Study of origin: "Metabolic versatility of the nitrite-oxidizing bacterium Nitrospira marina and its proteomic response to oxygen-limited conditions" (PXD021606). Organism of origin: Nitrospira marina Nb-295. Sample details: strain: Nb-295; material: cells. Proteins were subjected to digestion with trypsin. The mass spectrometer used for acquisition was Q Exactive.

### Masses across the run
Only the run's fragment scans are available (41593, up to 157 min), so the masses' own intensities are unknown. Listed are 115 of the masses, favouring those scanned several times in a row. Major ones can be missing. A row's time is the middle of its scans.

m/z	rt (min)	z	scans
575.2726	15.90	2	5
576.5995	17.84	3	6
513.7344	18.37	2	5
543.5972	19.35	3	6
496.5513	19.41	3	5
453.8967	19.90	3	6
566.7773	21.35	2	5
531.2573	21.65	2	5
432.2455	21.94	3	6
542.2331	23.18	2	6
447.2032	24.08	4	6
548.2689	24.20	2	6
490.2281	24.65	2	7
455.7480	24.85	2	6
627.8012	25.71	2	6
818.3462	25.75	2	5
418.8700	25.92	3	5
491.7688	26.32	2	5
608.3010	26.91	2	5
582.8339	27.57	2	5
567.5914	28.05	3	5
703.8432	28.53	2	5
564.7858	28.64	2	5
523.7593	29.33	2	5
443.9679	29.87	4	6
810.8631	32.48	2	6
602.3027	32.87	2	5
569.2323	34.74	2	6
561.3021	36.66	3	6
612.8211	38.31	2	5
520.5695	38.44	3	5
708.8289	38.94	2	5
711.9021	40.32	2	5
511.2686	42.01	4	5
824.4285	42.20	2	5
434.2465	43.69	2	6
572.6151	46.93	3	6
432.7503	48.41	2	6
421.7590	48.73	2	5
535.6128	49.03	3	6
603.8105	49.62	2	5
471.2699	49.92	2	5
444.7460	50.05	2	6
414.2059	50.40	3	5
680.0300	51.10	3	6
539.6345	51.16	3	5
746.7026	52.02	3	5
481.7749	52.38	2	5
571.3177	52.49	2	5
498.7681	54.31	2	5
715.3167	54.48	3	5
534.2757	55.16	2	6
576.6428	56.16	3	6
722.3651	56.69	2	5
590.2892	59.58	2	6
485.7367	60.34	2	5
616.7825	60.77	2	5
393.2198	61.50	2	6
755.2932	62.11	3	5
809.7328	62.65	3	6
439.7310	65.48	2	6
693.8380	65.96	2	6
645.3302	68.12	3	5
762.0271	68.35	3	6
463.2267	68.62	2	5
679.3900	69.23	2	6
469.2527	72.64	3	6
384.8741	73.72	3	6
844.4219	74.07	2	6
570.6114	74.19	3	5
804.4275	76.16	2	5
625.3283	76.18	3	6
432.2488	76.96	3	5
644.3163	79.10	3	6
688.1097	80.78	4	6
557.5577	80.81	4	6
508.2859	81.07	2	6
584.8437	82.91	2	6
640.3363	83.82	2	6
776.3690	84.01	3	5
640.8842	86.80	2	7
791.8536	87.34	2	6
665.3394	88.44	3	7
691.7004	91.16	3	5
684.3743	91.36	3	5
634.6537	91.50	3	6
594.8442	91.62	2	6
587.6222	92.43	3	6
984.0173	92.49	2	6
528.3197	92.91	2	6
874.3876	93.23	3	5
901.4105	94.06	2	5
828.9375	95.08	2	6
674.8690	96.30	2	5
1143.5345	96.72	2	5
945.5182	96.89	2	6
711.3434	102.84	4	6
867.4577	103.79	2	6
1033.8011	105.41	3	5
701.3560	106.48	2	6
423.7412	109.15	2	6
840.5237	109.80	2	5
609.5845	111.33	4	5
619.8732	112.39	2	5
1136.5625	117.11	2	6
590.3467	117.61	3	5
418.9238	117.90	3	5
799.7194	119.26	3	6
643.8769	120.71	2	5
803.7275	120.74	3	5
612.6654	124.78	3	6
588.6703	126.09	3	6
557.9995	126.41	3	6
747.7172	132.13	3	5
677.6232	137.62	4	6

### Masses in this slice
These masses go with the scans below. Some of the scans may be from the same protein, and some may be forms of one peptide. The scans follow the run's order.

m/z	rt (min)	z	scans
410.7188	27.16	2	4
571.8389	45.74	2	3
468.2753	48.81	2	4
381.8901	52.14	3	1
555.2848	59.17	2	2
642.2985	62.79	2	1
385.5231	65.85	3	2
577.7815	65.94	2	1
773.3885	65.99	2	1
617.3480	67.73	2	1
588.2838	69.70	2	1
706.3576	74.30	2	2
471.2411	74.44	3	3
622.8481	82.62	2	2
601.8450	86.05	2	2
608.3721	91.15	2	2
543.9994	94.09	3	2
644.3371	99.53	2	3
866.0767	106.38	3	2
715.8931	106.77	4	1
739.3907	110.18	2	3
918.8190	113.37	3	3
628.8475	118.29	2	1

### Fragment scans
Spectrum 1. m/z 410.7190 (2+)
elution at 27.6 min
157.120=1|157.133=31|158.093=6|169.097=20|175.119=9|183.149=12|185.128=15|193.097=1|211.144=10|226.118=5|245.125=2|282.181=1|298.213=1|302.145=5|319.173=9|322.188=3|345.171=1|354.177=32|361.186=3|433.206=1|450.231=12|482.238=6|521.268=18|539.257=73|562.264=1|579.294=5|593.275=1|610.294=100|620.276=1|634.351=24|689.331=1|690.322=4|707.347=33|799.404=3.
Suggested sequence: LPAGYSGR (almost certain)
From: a variant or close relative of Plastocyanin-like domain-containing protein (NITMOv2_4529, A0A0K2GIY6, Nitrospira moscoviensis)
Fragment annotation:
| m/z | ion |
|---|---|
| 158.093 | y1-NH3 |
| 169.097 | int PA |
| 175.119 | y1 |
| 183.149 | a2 |
| 211.144 | b2 |
| 226.118 | int PAG |
| 282.181 | b3 |
| 302.145 | y3-NH3 |
| 319.173 | y3 |
| 345.171 | y7-H2O++ |
| 354.177 | y7++ |
| 482.238 | y4 |
| 539.257 | y5 |
| 610.294 | y6 |
| 689.331 | y7-H2O |
| 690.322 | y7-NH3 |
| 707.347 | y7 |

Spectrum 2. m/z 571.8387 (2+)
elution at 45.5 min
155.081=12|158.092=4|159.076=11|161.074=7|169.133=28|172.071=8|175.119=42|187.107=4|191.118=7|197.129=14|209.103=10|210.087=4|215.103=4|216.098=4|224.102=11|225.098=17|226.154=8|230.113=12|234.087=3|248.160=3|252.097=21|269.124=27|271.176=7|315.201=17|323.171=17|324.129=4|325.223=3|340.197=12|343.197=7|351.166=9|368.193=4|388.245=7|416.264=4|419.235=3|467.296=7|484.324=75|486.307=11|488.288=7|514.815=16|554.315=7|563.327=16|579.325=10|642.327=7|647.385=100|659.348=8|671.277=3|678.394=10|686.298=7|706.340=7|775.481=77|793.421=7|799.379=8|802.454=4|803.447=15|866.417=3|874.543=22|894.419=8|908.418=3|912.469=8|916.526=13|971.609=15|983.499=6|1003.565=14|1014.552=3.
Suggested sequence: NGPVKYPVIR (almost certain)
From: Plastocyanin-like domain-containing protein (NITMOv2_4529, A0A0K2GIY6, Nitrospira moscoviensis)
Fragment annotation:
| m/z | ion |
|---|---|
| 155.081 | int GP |
| 158.092 | y1-NH3 |
| 169.133 | int PV-CO |
| 172.071 | b2 |
| 175.119 | y1 |
| 197.129 | int PV |
| 252.097 | b3-NH3 |
| 269.124 | b3 |
| 271.176 | y2-NH3 |
| 325.223 | int PVK |
| 340.197 | a4 |
| 351.166 | b4-NH3 |
| 368.193 | b4 |
| 388.245 | y6++ |
| 419.235 | b8-H2O++ |
| 467.296 | y4-NH3 |
| 484.324 | y4 |
| 486.307 | y8++ |
| 488.288 | int PVKY |
| 514.815 | y9++ |
| 563.327 | precursor-NH3++ |
| 642.327 | b6-NH3 |
| 647.385 | y5 |
| 659.348 | b6 |
| 775.481 | y6 |
| 874.543 | y7 |
| 971.609 | y8 |

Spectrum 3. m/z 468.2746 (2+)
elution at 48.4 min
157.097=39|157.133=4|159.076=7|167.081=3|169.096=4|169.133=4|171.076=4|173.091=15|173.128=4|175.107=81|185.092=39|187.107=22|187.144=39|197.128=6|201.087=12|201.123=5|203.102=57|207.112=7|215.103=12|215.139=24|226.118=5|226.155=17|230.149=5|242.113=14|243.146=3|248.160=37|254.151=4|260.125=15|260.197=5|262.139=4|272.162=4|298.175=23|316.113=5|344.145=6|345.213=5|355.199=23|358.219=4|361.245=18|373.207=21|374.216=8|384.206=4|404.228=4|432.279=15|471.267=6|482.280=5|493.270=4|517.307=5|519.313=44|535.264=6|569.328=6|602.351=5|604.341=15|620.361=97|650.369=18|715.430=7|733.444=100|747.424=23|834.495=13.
Suggested sequence: TTLTSALTK (almost certain)
From: a variant or close relative of Elongation factor Tu (tufB, A0A0K2G9S8, Nitrospira moscoviensis)
Fragment annotation:
| m/z | ion |
|---|---|
| 159.076 | int SA |
| 175.107 | a2 |
| 185.092 | b2-H2O |
| 187.144 | int TL-CO |
| 197.128 | int TL-H2O |
| 203.102 | b2 |
| 215.139 | int TL |
| 230.149 | y2-H2O |
| 242.113 | int TSA-H2O |
| 248.160 | y2 |
| 254.151 | int SAL-H2O |
| 260.125 | int TSA |
| 272.162 | int SAL |
| 298.175 | b3-H2O |
| 358.219 | y7-H2O++ |
| 361.245 | y3 |
| 373.207 | int LTSA |
| 432.279 | y4 |
| 519.313 | y5 |
| 602.351 | y6-H2O |
| 620.361 | y6 |
| 715.430 | y7-H2O |
| 733.444 | y7 |
| 834.495 | y8 |

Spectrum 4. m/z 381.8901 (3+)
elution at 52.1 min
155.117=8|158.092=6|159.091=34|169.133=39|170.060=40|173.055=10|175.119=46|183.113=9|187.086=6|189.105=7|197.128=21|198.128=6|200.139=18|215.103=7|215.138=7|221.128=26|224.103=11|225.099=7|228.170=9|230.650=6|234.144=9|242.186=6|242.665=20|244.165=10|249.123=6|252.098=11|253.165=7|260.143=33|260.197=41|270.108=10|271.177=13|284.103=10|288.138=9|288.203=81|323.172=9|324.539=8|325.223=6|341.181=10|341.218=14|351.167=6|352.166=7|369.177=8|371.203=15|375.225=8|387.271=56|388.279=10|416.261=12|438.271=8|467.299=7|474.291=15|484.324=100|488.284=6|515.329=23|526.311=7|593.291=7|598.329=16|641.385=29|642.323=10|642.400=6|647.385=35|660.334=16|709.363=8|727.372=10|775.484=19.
Relative to scan 2, the neutral mass is about 0.99 Da heavier. The peaks in common include scan 2's y1, y4, y5 and y6. Shifted by that mass: that scan's b2 to 173.055, b3 to 270.108, b4 to 369.177, b6 to 660.334.
Suggested sequence: N[Deamidated]GPVKYPVIR (almost certain)
From: Plastocyanin-like domain-containing protein (NITMOv2_4529, A0A0K2GIY6, Nitrospira moscoviensis)
Fragment annotation:
| m/z | ion |
|---|---|
| 158.092 | y1-NH3 |
| 169.133 | int PV-CO |
| 173.055 | b2 |
| 175.119 | y1 |
| 197.128 | int PV |
| 228.170 | int VK |
| 242.665 | y4++ |
| 252.098 | b3-H2O |
| 270.108 | b3 |
| 271.177 | y2-NH3 |
| 288.203 | y2 |
| 324.539 | y8+++ |
| 325.223 | int PVK |
| 341.181 | a4 |
| 351.167 | b4-H2O |
| 369.177 | b4 |
| 387.271 | y3 |
| 467.299 | y4-NH3 |
| 484.324 | y4 |
| 488.284 | int PVKY |
| 642.323 | b6-H2O |
| 647.385 | y5 |
| 660.334 | b6 |
| 775.484 | y6 |

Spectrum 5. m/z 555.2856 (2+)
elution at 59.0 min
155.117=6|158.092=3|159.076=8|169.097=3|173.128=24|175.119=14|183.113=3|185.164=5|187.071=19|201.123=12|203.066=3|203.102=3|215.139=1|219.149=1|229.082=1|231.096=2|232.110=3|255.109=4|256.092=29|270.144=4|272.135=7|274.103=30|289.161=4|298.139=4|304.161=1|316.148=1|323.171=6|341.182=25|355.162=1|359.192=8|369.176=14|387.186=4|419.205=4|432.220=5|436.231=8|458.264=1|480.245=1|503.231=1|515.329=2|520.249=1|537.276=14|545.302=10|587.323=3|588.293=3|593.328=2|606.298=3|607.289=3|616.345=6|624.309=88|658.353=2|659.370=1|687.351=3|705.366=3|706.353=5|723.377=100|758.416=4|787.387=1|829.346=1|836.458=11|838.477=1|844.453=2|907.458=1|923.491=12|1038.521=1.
Suggested sequence: unidentified

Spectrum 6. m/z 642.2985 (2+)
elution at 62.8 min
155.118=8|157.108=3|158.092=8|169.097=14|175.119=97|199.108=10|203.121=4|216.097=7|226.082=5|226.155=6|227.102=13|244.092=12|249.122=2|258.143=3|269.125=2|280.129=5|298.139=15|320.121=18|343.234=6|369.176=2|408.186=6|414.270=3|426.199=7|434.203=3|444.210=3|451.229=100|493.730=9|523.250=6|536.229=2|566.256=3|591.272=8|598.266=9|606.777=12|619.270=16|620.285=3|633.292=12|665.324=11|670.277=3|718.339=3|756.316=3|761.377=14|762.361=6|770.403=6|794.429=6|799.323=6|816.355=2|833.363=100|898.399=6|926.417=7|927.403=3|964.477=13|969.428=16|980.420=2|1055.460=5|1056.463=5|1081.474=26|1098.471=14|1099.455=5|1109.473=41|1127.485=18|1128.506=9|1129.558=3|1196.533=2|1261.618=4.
Suggested sequence: APDAIEVDFER with a sodium ion in place of a proton (+21.982 Da); the site is not settled (highly likely)
From: Plastocyanin-like domain-containing protein (NITMOv2_4529, A0A0K2GIY6, Nitrospira moscoviensis)
Fragment annotation:
| m/z | ion |
|---|---|
| 157.108 | y1-H2O |
| 158.092 | y1-NH3 |
| 169.097 | b2 |
| 175.119 | y1 |
| 434.203 | y3-NH3 |
| 451.229 | y3 |
| 566.256 | y4 |
| 591.272 | a6 |
| 598.266 | y10-NH3++ |
| 606.777 | y10++ |
| 619.270 | b6 |
| 633.292 | precursor-H2O++ |
| 665.324 | y5 |
| 718.339 | b7 |
| 799.323 | y6-NH3 |
| 816.355 | y6 |
| 833.363 | b8 |
| 1081.474 | a10 |
| 1098.471 | y9-NH3 |
| 1109.473 | b10 |

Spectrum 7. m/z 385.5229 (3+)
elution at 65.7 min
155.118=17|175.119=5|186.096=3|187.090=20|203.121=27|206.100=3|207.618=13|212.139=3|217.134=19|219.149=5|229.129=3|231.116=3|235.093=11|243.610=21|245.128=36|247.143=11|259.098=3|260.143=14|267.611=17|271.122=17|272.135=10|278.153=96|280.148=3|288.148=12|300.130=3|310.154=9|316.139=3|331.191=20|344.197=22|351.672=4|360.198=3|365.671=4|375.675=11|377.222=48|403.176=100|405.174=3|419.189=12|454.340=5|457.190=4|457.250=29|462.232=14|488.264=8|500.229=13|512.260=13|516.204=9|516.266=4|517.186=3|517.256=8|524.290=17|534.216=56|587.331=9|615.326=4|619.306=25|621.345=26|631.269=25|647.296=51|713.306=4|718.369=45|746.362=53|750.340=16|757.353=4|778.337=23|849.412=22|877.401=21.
Suggested sequence: MMRDPFVMK (highly likely)
From: Pyruvate:ferredoxin oxidoreductase, alpha subunit (NSPZN2_10338, A0ABM8QEV7, Nitrospira defluvii)
Fragment annotation:
| m/z | ion |
|---|---|
| 235.093 | a2 |
| 259.098 | b4-NH3++ |
| 260.143 | y2-H2O |
| 267.611 | b4++ |
| 278.153 | y2 |
| 316.139 | b5++ |
| 344.197 | int PFV |
| 360.198 | y3-NH3 |
| 377.222 | y3 |
| 403.176 | int MRD |
| 419.189 | b3 |
| 500.229 | int MRDP |
| 512.260 | y8++ |
| 516.204 | b4-H2O |
| 517.186 | b4-NH3 |
| 524.290 | y4 |
| 534.216 | b4 |
| 621.345 | y5 |
| 631.269 | b5 |
| 750.340 | a6 |
| 778.337 | b6 |
| 849.412 | a7 |
| 877.401 | b7 |

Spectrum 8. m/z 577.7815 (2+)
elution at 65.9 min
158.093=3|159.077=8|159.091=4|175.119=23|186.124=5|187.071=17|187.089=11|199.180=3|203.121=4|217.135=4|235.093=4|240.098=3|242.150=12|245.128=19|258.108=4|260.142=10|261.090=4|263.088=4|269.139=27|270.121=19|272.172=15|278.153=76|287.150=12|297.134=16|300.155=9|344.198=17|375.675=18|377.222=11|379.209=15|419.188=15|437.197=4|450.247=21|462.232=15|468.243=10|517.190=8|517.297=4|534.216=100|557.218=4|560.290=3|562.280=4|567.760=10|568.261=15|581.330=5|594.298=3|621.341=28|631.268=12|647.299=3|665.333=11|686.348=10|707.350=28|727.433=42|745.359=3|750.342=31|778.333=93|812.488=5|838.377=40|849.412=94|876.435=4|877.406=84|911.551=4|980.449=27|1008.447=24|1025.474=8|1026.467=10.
The same neutral mass as scan 7, at another charge and at about the same time. Shared peaks include scan 7's b3, b4, b5, b6, b7, y2, y3 and y5.
Suggested sequence: MMRDPFVMK (almost certain)
From: Pyruvate:ferredoxin oxidoreductase, alpha subunit (NSPZN2_10338, A0ABM8QEV7, Nitrospira defluvii)
Fragment annotation:
| m/z | ion |
|---|---|
| 235.093 | a2 |
| 260.142 | y2-H2O |
| 263.088 | b2 |
| 278.153 | y2 |
| 344.198 | int PFV |
| 377.222 | y3 |
| 419.188 | b3 |
| 517.190 | b4-NH3 |
| 534.216 | b4 |
| 621.341 | y5 |
| 631.268 | b5 |
| 750.342 | a6 |
| 778.333 | b6 |
| 849.412 | a7 |
| 877.406 | b7 |
| 980.449 | a8 |
| 1008.447 | b8 |

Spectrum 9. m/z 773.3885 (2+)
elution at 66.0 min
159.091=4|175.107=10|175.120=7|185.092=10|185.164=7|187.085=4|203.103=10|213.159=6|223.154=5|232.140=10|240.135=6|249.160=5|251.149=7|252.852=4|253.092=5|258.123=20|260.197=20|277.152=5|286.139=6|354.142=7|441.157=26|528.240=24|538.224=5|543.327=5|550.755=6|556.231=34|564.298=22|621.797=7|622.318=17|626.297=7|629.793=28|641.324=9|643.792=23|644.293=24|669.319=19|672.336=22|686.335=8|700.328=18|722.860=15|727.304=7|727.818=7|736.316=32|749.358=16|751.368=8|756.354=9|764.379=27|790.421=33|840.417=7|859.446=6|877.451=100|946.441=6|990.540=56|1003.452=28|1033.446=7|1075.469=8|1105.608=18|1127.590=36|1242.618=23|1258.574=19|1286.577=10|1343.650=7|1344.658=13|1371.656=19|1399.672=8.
Suggested sequence: no confident match

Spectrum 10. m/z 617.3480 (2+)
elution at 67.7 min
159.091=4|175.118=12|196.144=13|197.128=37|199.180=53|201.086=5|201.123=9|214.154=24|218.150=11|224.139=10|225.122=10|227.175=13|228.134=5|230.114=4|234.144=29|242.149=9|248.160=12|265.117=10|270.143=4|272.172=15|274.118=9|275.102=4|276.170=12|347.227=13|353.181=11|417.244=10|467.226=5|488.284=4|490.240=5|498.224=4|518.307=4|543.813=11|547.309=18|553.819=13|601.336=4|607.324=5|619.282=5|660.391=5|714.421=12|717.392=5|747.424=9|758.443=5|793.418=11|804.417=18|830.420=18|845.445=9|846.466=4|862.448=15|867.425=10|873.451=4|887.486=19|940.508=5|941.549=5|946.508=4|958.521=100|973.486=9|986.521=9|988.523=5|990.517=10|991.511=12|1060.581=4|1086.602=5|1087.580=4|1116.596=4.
Suggested sequence: FKAEIYVLTK + a sodium ion in place of a proton (+21.982 Da) (site open) (highly likely)
From: Elongation factor Tu (tufB, A0A0K2G9S8, Nitrospira moscoviensis)
Fragment annotation:
| m/z | ion |
|---|---|
| 248.160 | y2 |
| 276.170 | b2 |
| 498.224 | b4 |
| 543.813 | y9++ |
| 873.451 | b7 |
| 887.486 | y7 |
| 940.508 | y8-H2O |
| 958.521 | y8 |
| 986.521 | b8 |
| 1086.602 | y9 |
| 1087.580 | b9 |

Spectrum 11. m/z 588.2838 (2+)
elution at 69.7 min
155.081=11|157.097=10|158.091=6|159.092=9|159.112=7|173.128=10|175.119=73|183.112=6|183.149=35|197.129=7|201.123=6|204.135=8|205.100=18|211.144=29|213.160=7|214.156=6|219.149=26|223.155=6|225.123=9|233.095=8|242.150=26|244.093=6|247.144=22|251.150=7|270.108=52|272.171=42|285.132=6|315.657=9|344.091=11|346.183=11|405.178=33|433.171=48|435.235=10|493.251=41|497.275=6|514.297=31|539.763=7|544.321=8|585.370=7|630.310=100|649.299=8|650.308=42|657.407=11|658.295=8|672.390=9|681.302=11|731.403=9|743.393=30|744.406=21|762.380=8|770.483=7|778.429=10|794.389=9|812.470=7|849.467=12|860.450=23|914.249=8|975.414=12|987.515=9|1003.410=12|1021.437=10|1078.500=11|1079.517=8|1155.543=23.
Suggested sequence: PGDYIHFNGR (almost certain)
From: Plastocyanin-like domain-containing protein (NITMOv2_4529, A0A0K2GIY6, Nitrospira moscoviensis)
Fragment annotation:
| m/z | ion |
|---|---|
| 155.081 | b2 |
| 158.091 | y1-NH3 |
| 175.119 | y1 |
| 270.108 | b3 |
| 315.657 | y5++ |
| 346.183 | y3 |
| 405.178 | a4 |
| 433.171 | b4 |
| 493.251 | y4 |
| 630.310 | y5 |
| 743.393 | y6 |
| 1078.500 | y9 |

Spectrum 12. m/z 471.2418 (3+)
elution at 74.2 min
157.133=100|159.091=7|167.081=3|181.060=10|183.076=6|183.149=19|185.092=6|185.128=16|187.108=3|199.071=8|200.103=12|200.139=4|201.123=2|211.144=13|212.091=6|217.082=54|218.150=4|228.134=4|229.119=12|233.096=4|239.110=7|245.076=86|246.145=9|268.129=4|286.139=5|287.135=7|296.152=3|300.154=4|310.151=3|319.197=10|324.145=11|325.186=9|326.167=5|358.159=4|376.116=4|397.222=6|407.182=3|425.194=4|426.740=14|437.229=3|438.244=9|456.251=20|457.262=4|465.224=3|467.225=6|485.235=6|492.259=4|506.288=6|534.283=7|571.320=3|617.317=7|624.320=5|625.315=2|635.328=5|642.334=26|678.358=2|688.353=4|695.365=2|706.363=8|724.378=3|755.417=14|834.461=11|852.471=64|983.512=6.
Suggested sequence: AIDEMPLWHTAK (almost certain)
From: a variant or close relative of Plastocyanin-like domain-containing protein (NITMOv2_4529, A0A0K2GIY6, Nitrospira moscoviensis)
Fragment annotation:
| m/z | ion |
|---|---|
| 157.133 | a2 |
| 159.091 | Imm-W |
| 183.149 | int PL-CO |
| 185.128 | b2 |
| 200.139 | y2-H2O |
| 201.123 | y2-NH3 |
| 211.144 | int PL |
| 217.082 | int DE-CO |
| 218.150 | y2 |
| 229.119 | int ID |
| 245.076 | int DE |
| 296.152 | int WH-CO |
| 300.154 | b3 |
| 310.151 | int HTA |
| 319.197 | y3 |
| 324.145 | int WH |
| 358.159 | int IDE |
| 376.116 | int DEM |
| 397.222 | int PLW |
| 407.182 | int WHT-H2O |
| 425.194 | int WHT |
| 426.740 | y7++ |
| 437.229 | int LWH |
| 438.244 | y4-H2O |
| 456.251 | y4 |
| 492.259 | y8++ |
| 534.283 | int PLWH |
| 624.320 | y5-H2O |
| 635.328 | int PLWHT |
| 642.334 | y5 |
| 706.363 | int PLWHTA |
| 755.417 | y6 |
| 834.461 | y7-H2O |
| 852.471 | y7 |
| 983.512 | y8 |

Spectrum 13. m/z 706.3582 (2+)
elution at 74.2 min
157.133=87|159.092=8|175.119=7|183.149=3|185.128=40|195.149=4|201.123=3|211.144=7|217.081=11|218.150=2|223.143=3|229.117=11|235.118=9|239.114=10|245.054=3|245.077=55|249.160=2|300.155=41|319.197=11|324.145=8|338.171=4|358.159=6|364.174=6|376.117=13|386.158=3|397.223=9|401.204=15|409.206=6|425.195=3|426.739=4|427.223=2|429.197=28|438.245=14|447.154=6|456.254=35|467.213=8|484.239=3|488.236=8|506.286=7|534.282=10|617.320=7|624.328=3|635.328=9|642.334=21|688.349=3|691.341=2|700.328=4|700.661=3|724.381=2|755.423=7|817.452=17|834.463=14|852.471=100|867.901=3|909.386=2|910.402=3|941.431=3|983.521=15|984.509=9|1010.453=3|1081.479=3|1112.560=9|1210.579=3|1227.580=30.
Same neutral mass as scan 12, at another charge and at about the same time. The peaks in common include scan 12's y2, y3, y4, y5, y6, y7, y7++ and y8.
Suggested sequence: AIDEMPLWHTAK (almost certain)
From: a variant or close relative of Plastocyanin-like domain-containing protein (NITMOv2_4529, A0A0K2GIY6, Nitrospira moscoviensis)
Fragment annotation:
| m/z | ion |
|---|---|
| 157.133 | a2 |
| 159.092 | Imm-W |
| 183.149 | int PL-CO |
| 185.128 | b2 |
| 201.123 | y2-NH3 |
| 211.144 | int PL |
| 217.081 | int DE-CO |
| 218.150 | y2 |
| 229.117 | int ID |
| 239.114 | int HT |
| 245.077 | int DE |
| 300.155 | b3 |
| 319.197 | y3 |
| 324.145 | int WH |
| 358.159 | int IDE |
| 376.117 | int DEM |
| 397.223 | int PLW |
| 401.204 | a4 |
| 425.195 | int WHT |
| 426.739 | y7++ |
| 429.197 | b4 |
| 438.245 | y4-H2O |
| 456.254 | y4 |
| 534.282 | int PLWH |
| 624.328 | y5-H2O |
| 635.328 | int PLWHT |
| 642.334 | y5 |
| 755.423 | y6 |
| 834.463 | y7-H2O |
| 852.471 | y7 |
| 983.521 | y8 |
| 1112.560 | y9 |
| 1227.580 | y10 |

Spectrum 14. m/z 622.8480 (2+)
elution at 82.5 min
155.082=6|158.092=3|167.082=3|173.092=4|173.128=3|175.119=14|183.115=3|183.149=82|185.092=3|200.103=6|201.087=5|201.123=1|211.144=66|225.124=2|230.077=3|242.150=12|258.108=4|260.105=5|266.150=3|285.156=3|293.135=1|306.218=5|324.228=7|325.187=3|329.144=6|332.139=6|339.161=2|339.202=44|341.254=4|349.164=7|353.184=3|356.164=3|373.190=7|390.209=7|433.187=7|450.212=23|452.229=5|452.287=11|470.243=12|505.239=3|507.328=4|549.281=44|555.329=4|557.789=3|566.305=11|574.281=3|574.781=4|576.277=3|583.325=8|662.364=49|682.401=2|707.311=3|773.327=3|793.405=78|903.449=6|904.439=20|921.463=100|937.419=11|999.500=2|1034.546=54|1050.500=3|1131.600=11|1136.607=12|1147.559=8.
Suggested sequence: LPIQMIVTC[Propionamide]R (highly likely)
From: Pyruvate:ferredoxin oxidoreductase, alpha subunit (NSPZN2_10338, A0ABM8QEV7, Nitrospira defluvii)
Fragment annotation:
| m/z | ion |
|---|---|
| 158.092 | y1-NH3 |
| 173.128 | int VT-CO |
| 175.119 | y1 |
| 183.149 | a2 |
| 201.123 | int VT |
| 211.144 | b2 |
| 242.150 | int IQ |
| 260.105 | int QM |
| 306.218 | b3-H2O |
| 324.228 | b3 |
| 332.139 | y2-NH3 |
| 339.202 | int PIQ |
| 349.164 | y2 |
| 373.190 | int IQM |
| 433.187 | y3-NH3 |
| 450.212 | y3 |
| 452.229 | y7-H2O++ |
| 452.287 | b4 |
| 470.243 | int PIQM |
| 549.281 | y4 |
| 555.329 | a5 |
| 557.789 | y9-NH3++ |
| 566.305 | y9++ |
| 583.325 | b5 |
| 662.364 | y5 |
| 793.405 | y6 |
| 903.449 | y7-H2O |
| 904.439 | y7-NH3 |
| 921.463 | y7 |
| 1034.546 | y8 |
| 1131.600 | y9 |

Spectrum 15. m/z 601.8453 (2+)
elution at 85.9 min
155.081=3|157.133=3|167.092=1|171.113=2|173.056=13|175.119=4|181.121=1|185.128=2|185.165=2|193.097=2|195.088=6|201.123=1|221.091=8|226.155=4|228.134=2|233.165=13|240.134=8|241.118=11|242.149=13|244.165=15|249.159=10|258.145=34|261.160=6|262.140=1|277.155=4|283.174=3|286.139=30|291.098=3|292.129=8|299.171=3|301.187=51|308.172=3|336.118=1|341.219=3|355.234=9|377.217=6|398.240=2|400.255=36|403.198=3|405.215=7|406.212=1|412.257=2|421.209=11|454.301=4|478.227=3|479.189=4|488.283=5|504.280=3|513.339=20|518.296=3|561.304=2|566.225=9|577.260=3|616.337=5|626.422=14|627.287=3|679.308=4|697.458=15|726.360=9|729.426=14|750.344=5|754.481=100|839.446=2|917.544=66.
Suggested sequence: N[Deamidated]GLYGALVIGPK (about even); or N[Deamidated]GLYGAIVIGPK (about even)
Mass alone cannot separate the I and L versions.
From: Plastocyanin-like domain-containing protein (NITMOv2_4529, A0A0K2GIY6, Nitrospira moscoviensis)
Fragment annotation for the leading candidate:
| m/z | ion |
|---|---|
| 155.081 | int GP |
| 157.133 | int AL-CO |
| 171.113 | int GL |
| 173.056 | b2 |
| 185.128 | int AL |
| 193.097 | int YG-CO |
| 221.091 | int YG |
| 226.155 | y2-H2O |
| 242.149 | int GAL |
| 244.165 | y2 |
| 249.159 | int LY-CO |
| 258.145 | a3 |
| 277.155 | int LY |
| 283.174 | y3-H2O |
| 286.139 | b3 |
| 292.129 | int YGA |
| 301.187 | y3 |
| 341.219 | int GALV |
| 405.215 | int LYGA |
| 513.339 | y5 |
| 577.260 | b6 |
| 626.422 | y6 |
| 697.458 | y7 |
| 754.481 | y8 |
| 917.544 | y9 |

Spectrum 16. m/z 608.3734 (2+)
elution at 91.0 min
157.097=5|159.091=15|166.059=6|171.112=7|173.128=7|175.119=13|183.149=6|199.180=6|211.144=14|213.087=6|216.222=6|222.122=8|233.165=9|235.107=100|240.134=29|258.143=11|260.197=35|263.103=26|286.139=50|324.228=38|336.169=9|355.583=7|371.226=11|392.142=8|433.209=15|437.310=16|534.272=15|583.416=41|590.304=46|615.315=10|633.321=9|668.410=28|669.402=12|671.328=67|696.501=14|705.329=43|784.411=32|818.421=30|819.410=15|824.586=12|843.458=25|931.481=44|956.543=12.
Suggested sequence: DFEKLPLLIK (almost certain)
From: Aconitate hydratase A (acnA, A0A0K2G845, Nitrospira moscoviensis)
Fragment annotation:
| m/z | ion |
|---|---|
| 235.107 | a2 |
| 260.197 | y2 |
| 263.103 | b2 |
| 324.228 | int LPL |
| 371.226 | int EKL |
| 392.142 | b3 |
| 437.310 | int LPLL |
| 583.416 | y5 |
| 615.315 | b5-H2O |
| 633.321 | b5 |
| 696.501 | y6 |
| 824.586 | y7 |
| 843.458 | b7 |
| 956.543 | b8 |

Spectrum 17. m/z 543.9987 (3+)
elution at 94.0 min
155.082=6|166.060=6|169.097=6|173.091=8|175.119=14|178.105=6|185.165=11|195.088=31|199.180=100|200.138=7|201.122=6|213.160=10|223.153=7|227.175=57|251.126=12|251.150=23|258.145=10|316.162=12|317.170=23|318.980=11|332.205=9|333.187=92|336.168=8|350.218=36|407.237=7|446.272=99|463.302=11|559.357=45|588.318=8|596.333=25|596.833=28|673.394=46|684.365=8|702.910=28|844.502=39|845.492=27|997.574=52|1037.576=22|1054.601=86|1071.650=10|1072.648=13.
Suggested sequence: LLVLHGPNLNLLGTR (almost certain)
From: 3-dehydroquinate dehydratase (aroQ, A0ABM8RVF4, Nitrospira defluvii)
Fragment annotation:
| m/z | ion |
|---|---|
| 155.082 | int GP |
| 175.119 | y1 |
| 185.165 | int LV-CO |
| 195.088 | int HG |
| 199.180 | a2 |
| 213.160 | int LV |
| 223.153 | int LH-CO |
| 227.175 | b2 |
| 251.150 | int LH |
| 316.162 | y3-NH3 |
| 333.187 | y3 |
| 350.218 | int VLH |
| 407.237 | int VLHG |
| 446.272 | y4 |
| 463.302 | int LVLH |
| 559.357 | y5 |
| 596.333 | y11++ |
| 596.833 | y11++ isotope |
| 673.394 | y6 |
| 844.502 | b8 |
| 997.574 | y9 |
| 1037.576 | y10-NH3 |
| 1054.601 | y10 |

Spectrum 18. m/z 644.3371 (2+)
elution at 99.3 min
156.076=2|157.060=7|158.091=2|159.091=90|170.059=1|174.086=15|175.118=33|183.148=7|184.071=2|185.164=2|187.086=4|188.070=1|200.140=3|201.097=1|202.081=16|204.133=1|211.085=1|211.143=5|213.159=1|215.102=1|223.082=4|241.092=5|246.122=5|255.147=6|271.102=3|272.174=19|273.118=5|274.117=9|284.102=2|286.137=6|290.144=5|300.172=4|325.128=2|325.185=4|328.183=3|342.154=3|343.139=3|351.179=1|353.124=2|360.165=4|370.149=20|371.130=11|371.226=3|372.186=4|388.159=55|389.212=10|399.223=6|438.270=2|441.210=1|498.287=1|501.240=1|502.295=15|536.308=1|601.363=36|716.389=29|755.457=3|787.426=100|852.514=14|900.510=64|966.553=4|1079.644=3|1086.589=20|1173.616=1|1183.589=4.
Suggested sequence: no confident match

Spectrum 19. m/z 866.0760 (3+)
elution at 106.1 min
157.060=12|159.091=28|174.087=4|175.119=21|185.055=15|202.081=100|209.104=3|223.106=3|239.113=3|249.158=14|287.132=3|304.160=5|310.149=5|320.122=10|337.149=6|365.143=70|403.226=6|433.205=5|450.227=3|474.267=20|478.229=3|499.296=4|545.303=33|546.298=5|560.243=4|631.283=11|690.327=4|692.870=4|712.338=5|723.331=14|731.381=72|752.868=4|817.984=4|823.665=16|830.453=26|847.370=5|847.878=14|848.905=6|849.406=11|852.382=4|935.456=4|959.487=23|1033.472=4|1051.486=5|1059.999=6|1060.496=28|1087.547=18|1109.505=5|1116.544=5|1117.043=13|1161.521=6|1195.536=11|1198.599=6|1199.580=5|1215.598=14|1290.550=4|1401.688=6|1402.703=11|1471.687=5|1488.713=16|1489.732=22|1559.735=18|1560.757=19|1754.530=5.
Suggested sequence: SNYISYATHASWQQEVWAAVER (highly likely)
From: Pyruvate:ferredoxin oxidoreductase, alpha subunit (NSPZN2_10338, A0ABM8QEV7, Nitrospira defluvii)
Fragment annotation:
| m/z | ion |
|---|---|
| 159.091 | Imm-W |
| 174.087 | a2 |
| 175.119 | y1 |
| 185.055 | b2-NH3 |
| 202.081 | b2 |
| 209.104 | int HA |
| 239.113 | int TH |
| 287.132 | y2-NH3 |
| 304.160 | y2 |
| 310.149 | int ATH |
| 337.149 | a3 |
| 365.143 | b3 |
| 403.226 | y3 |
| 474.267 | y4 |
| 478.229 | b4 |
| 545.303 | y5 |
| 731.381 | y6 |
| 830.453 | y7 |
| 848.905 | y14++ |
| 849.406 | y14++ isotope |
| 959.487 | y8 |
| 1051.486 | y18-NH3++ |
| 1059.999 | y18++ |
| 1087.547 | y9 |
| 1116.544 | y19++ |
| 1195.536 | b11 |
| 1198.599 | y10-NH3 |
| 1215.598 | y10 |
| 1401.688 | y11 |
| 1471.687 | y12-NH3 |
| 1488.713 | y12 |
| 1559.735 | y13 |

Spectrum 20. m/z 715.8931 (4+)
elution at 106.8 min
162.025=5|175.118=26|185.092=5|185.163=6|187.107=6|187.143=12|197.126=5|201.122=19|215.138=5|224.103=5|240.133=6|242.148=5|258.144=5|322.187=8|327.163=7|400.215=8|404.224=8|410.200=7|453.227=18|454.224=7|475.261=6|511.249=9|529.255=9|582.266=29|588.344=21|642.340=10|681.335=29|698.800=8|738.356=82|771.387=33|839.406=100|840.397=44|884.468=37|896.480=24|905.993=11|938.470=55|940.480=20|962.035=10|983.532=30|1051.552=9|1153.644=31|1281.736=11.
Suggested sequence: KVGDEIEIVGLRPTQSTVVTGVEMFR (highly likely)
From: Elongation factor Tu (tufB, A0A0K2G9S8, Nitrospira moscoviensis)
Fragment annotation:
| m/z | ion |
|---|---|
| 175.118 | y1 |
| 201.122 | int TV |
| 240.133 | int VTG-H2O |
| 258.144 | int VTG |
| 322.187 | y2 |
| 327.163 | int PTQ |
| 400.215 | b4 |
| 453.227 | y3 |
| 511.249 | b5-H2O |
| 529.255 | b5 |
| 582.266 | y4 |
| 642.340 | b6 |
| 681.335 | y5 |
| 738.356 | y6 |
| 771.387 | b7 |
| 839.406 | y7 |
| 884.468 | b8 |
| 938.470 | y8 |
| 962.035 | b18++ |
| 983.532 | b9 |
| 1153.644 | b11 |

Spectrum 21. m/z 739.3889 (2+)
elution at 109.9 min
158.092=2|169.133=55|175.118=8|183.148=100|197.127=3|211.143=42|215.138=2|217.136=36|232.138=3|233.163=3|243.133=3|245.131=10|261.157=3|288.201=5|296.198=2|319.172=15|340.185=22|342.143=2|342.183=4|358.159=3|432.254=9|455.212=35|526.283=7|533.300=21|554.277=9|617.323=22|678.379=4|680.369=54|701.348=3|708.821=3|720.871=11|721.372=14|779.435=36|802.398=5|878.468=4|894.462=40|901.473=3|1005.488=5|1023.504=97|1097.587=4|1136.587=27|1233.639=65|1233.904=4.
Suggested sequence: LMPIEDVFTISGR (almost certain)
From: Elongation factor Tu (tufB, A0A0K2G9S8, Nitrospira moscoviensis)
Fragment annotation:
| m/z | ion |
|---|---|
| 158.092 | y1-NH3 |
| 175.118 | y1 |
| 183.148 | int PI-CO |
| 197.127 | int TI-H2O |
| 211.143 | int PI |
| 215.138 | int TI |
| 217.136 | a2 |
| 232.138 | y2 |
| 243.133 | int IE |
| 245.131 | b2 |
| 319.172 | y3 |
| 340.185 | int PIE |
| 342.183 | b3 |
| 358.159 | int IED |
| 432.254 | y4 |
| 455.212 | int PIED |
| 533.300 | y5 |
| 554.277 | int PIEDV |
| 617.323 | y11++ |
| 680.369 | y6 |
| 701.348 | int PIEDVF |
| 779.435 | y7 |
| 894.462 | y8 |
| 1005.488 | y9-H2O |
| 1023.504 | y9 |
| 1136.587 | y10 |
| 1233.639 | y11 |

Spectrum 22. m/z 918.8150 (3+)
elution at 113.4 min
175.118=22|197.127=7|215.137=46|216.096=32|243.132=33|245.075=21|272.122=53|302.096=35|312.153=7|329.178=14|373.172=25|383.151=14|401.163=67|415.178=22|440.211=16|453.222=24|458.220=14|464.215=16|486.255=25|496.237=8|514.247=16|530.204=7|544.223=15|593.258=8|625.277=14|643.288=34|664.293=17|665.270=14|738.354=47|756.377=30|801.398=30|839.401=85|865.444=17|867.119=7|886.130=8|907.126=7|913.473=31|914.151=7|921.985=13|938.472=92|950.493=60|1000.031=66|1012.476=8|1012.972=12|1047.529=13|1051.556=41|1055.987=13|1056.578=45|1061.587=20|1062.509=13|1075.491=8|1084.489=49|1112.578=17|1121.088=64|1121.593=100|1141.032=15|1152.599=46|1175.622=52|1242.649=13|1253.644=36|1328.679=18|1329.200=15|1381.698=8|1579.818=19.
Suggested sequence: no peptide assigned

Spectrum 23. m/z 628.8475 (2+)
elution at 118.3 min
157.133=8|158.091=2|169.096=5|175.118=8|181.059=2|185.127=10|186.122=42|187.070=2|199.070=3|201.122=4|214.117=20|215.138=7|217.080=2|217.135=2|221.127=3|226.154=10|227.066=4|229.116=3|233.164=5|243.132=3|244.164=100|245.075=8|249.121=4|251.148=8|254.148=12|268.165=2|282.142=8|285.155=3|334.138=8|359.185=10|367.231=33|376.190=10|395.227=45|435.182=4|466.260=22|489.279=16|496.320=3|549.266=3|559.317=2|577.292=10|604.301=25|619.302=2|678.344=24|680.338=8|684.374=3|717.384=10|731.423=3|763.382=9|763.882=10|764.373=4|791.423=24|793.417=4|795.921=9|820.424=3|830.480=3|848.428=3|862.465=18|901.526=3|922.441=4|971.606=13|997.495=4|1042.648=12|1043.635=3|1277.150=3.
Suggested sequence: [Gln->pyro-Glu]-QGILALTFADPK (almost certain)
From: a variant or close relative of Aconitate hydratase A (acnA, A0A0K2G845, Nitrospira moscoviensis)
Fragment annotation:
| m/z | ion |
|---|---|
| 157.133 | int LA-CO |
| 185.127 | int LA |
| 187.070 | int AD |
| 215.138 | int LT |
| 221.127 | int TF-CO |
| 226.154 | y2-H2O |
| 244.164 | y2 |
| 249.121 | int TF |
| 254.148 | a3 |
| 282.142 | b3 |
| 334.138 | int FAD |
| 359.185 | y3 |
| 367.231 | a4 |
| 395.227 | b4 |
| 435.182 | int TFAD |
| 466.260 | b5 |
| 577.292 | y5 |
| 678.344 | y6 |
| 791.423 | y7 |
| 862.465 | y8 |

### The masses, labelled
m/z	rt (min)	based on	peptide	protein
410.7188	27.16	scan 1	LPAGYSGR	a variant or close relative of Plastocyanin-like domain-containing protein (A0A0K2GIY6)
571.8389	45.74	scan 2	NGPVKYPVIR	Plastocyanin-like domain-containing protein (A0A0K2GIY6)
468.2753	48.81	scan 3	TTLTSALTK	a variant or close relative of tufB
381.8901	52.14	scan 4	N[Deamidated]GPVKYPVIR	Plastocyanin-like domain-containing protein (A0A0K2GIY6)
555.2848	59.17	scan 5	unknown	-
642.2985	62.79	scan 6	APDAIEVDFER plus a sodium ion in place of a proton (+21.982 Da), site not determined	Plastocyanin-like domain-containing protein (A0A0K2GIY6)
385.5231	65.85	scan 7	MMRDPFVMK	Pyruvate:ferredoxin oxidoreductase, alpha subunit (A0ABM8QEV7)
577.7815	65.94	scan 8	MMRDPFVMK	Pyruvate:ferredoxin oxidoreductase, alpha subunit (A0ABM8QEV7)
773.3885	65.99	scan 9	unknown	-
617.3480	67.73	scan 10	FKAEIYVLTK plus a sodium ion in place of a proton (+21.982 Da), site not determined	tufB
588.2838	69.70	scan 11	PGDYIHFNGR	Plastocyanin-like domain-containing protein (A0A0K2GIY6)
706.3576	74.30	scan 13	AIDEMPLWHTAK	a variant or close relative of Plastocyanin-like domain-containing protein (A0A0K2GIY6)
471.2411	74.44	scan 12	AIDEMPLWHTAK	a variant or close relative of Plastocyanin-like domain-containing protein (A0A0K2GIY6)
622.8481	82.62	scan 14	LPIQMIVTC[Propionamide]R	Pyruvate:ferredoxin oxidoreductase, alpha subunit (A0ABM8QEV7)
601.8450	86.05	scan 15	N[Deamidated]GLYGALVIGPK (I or L uncertain)	Plastocyanin-like domain-containing protein (A0A0K2GIY6)
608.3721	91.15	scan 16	DFEKLPLLIK	acnA
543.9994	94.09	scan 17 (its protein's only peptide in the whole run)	LLVLHGPNLNLLGTR	aroQ (rests on one peptide)
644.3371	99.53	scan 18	unknown	-
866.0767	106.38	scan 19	SNYISYATHASWQQEVWAAVER	Pyruvate:ferredoxin oxidoreductase, alpha subunit (A0ABM8QEV7)
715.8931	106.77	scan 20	KVGDEIEIVGLRPTQSTVVTGVEMFR	tufB
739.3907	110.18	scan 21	LMPIEDVFTISGR	tufB
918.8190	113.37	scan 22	unknown	-
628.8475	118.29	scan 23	[Gln->pyro-Glu]-QGILALTFADPK	a variant or close relative of acnA

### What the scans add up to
- Scans 1, 2, 4, 6, 11, 12, 13 and 15: 6 peptides of Plastocyanin-like domain-containing protein (NITMOv2_4529, A0A0K2GIY6, Nitrospira moscoviensis) or of its close relatives.
- Scans 3, 10, 20 and 21: 4 peptides of Elongation factor Tu (tufB, A0A0K2G9S8, Nitrospira moscoviensis) or of its close relatives.
- Scans 7, 8, 14 and 19: 3 peptides of Pyruvate:ferredoxin oxidoreductase, alpha subunit (NSPZN2_10338, A0ABM8QEV7, Nitrospira defluvii). These scans cover residues 127-136 and 237-267 of its 403 residues.
- Scans 16 and 23: 2 peptides of Aconitate hydratase A (acnA, A0A0K2G845, Nitrospira moscoviensis) or of its close relatives.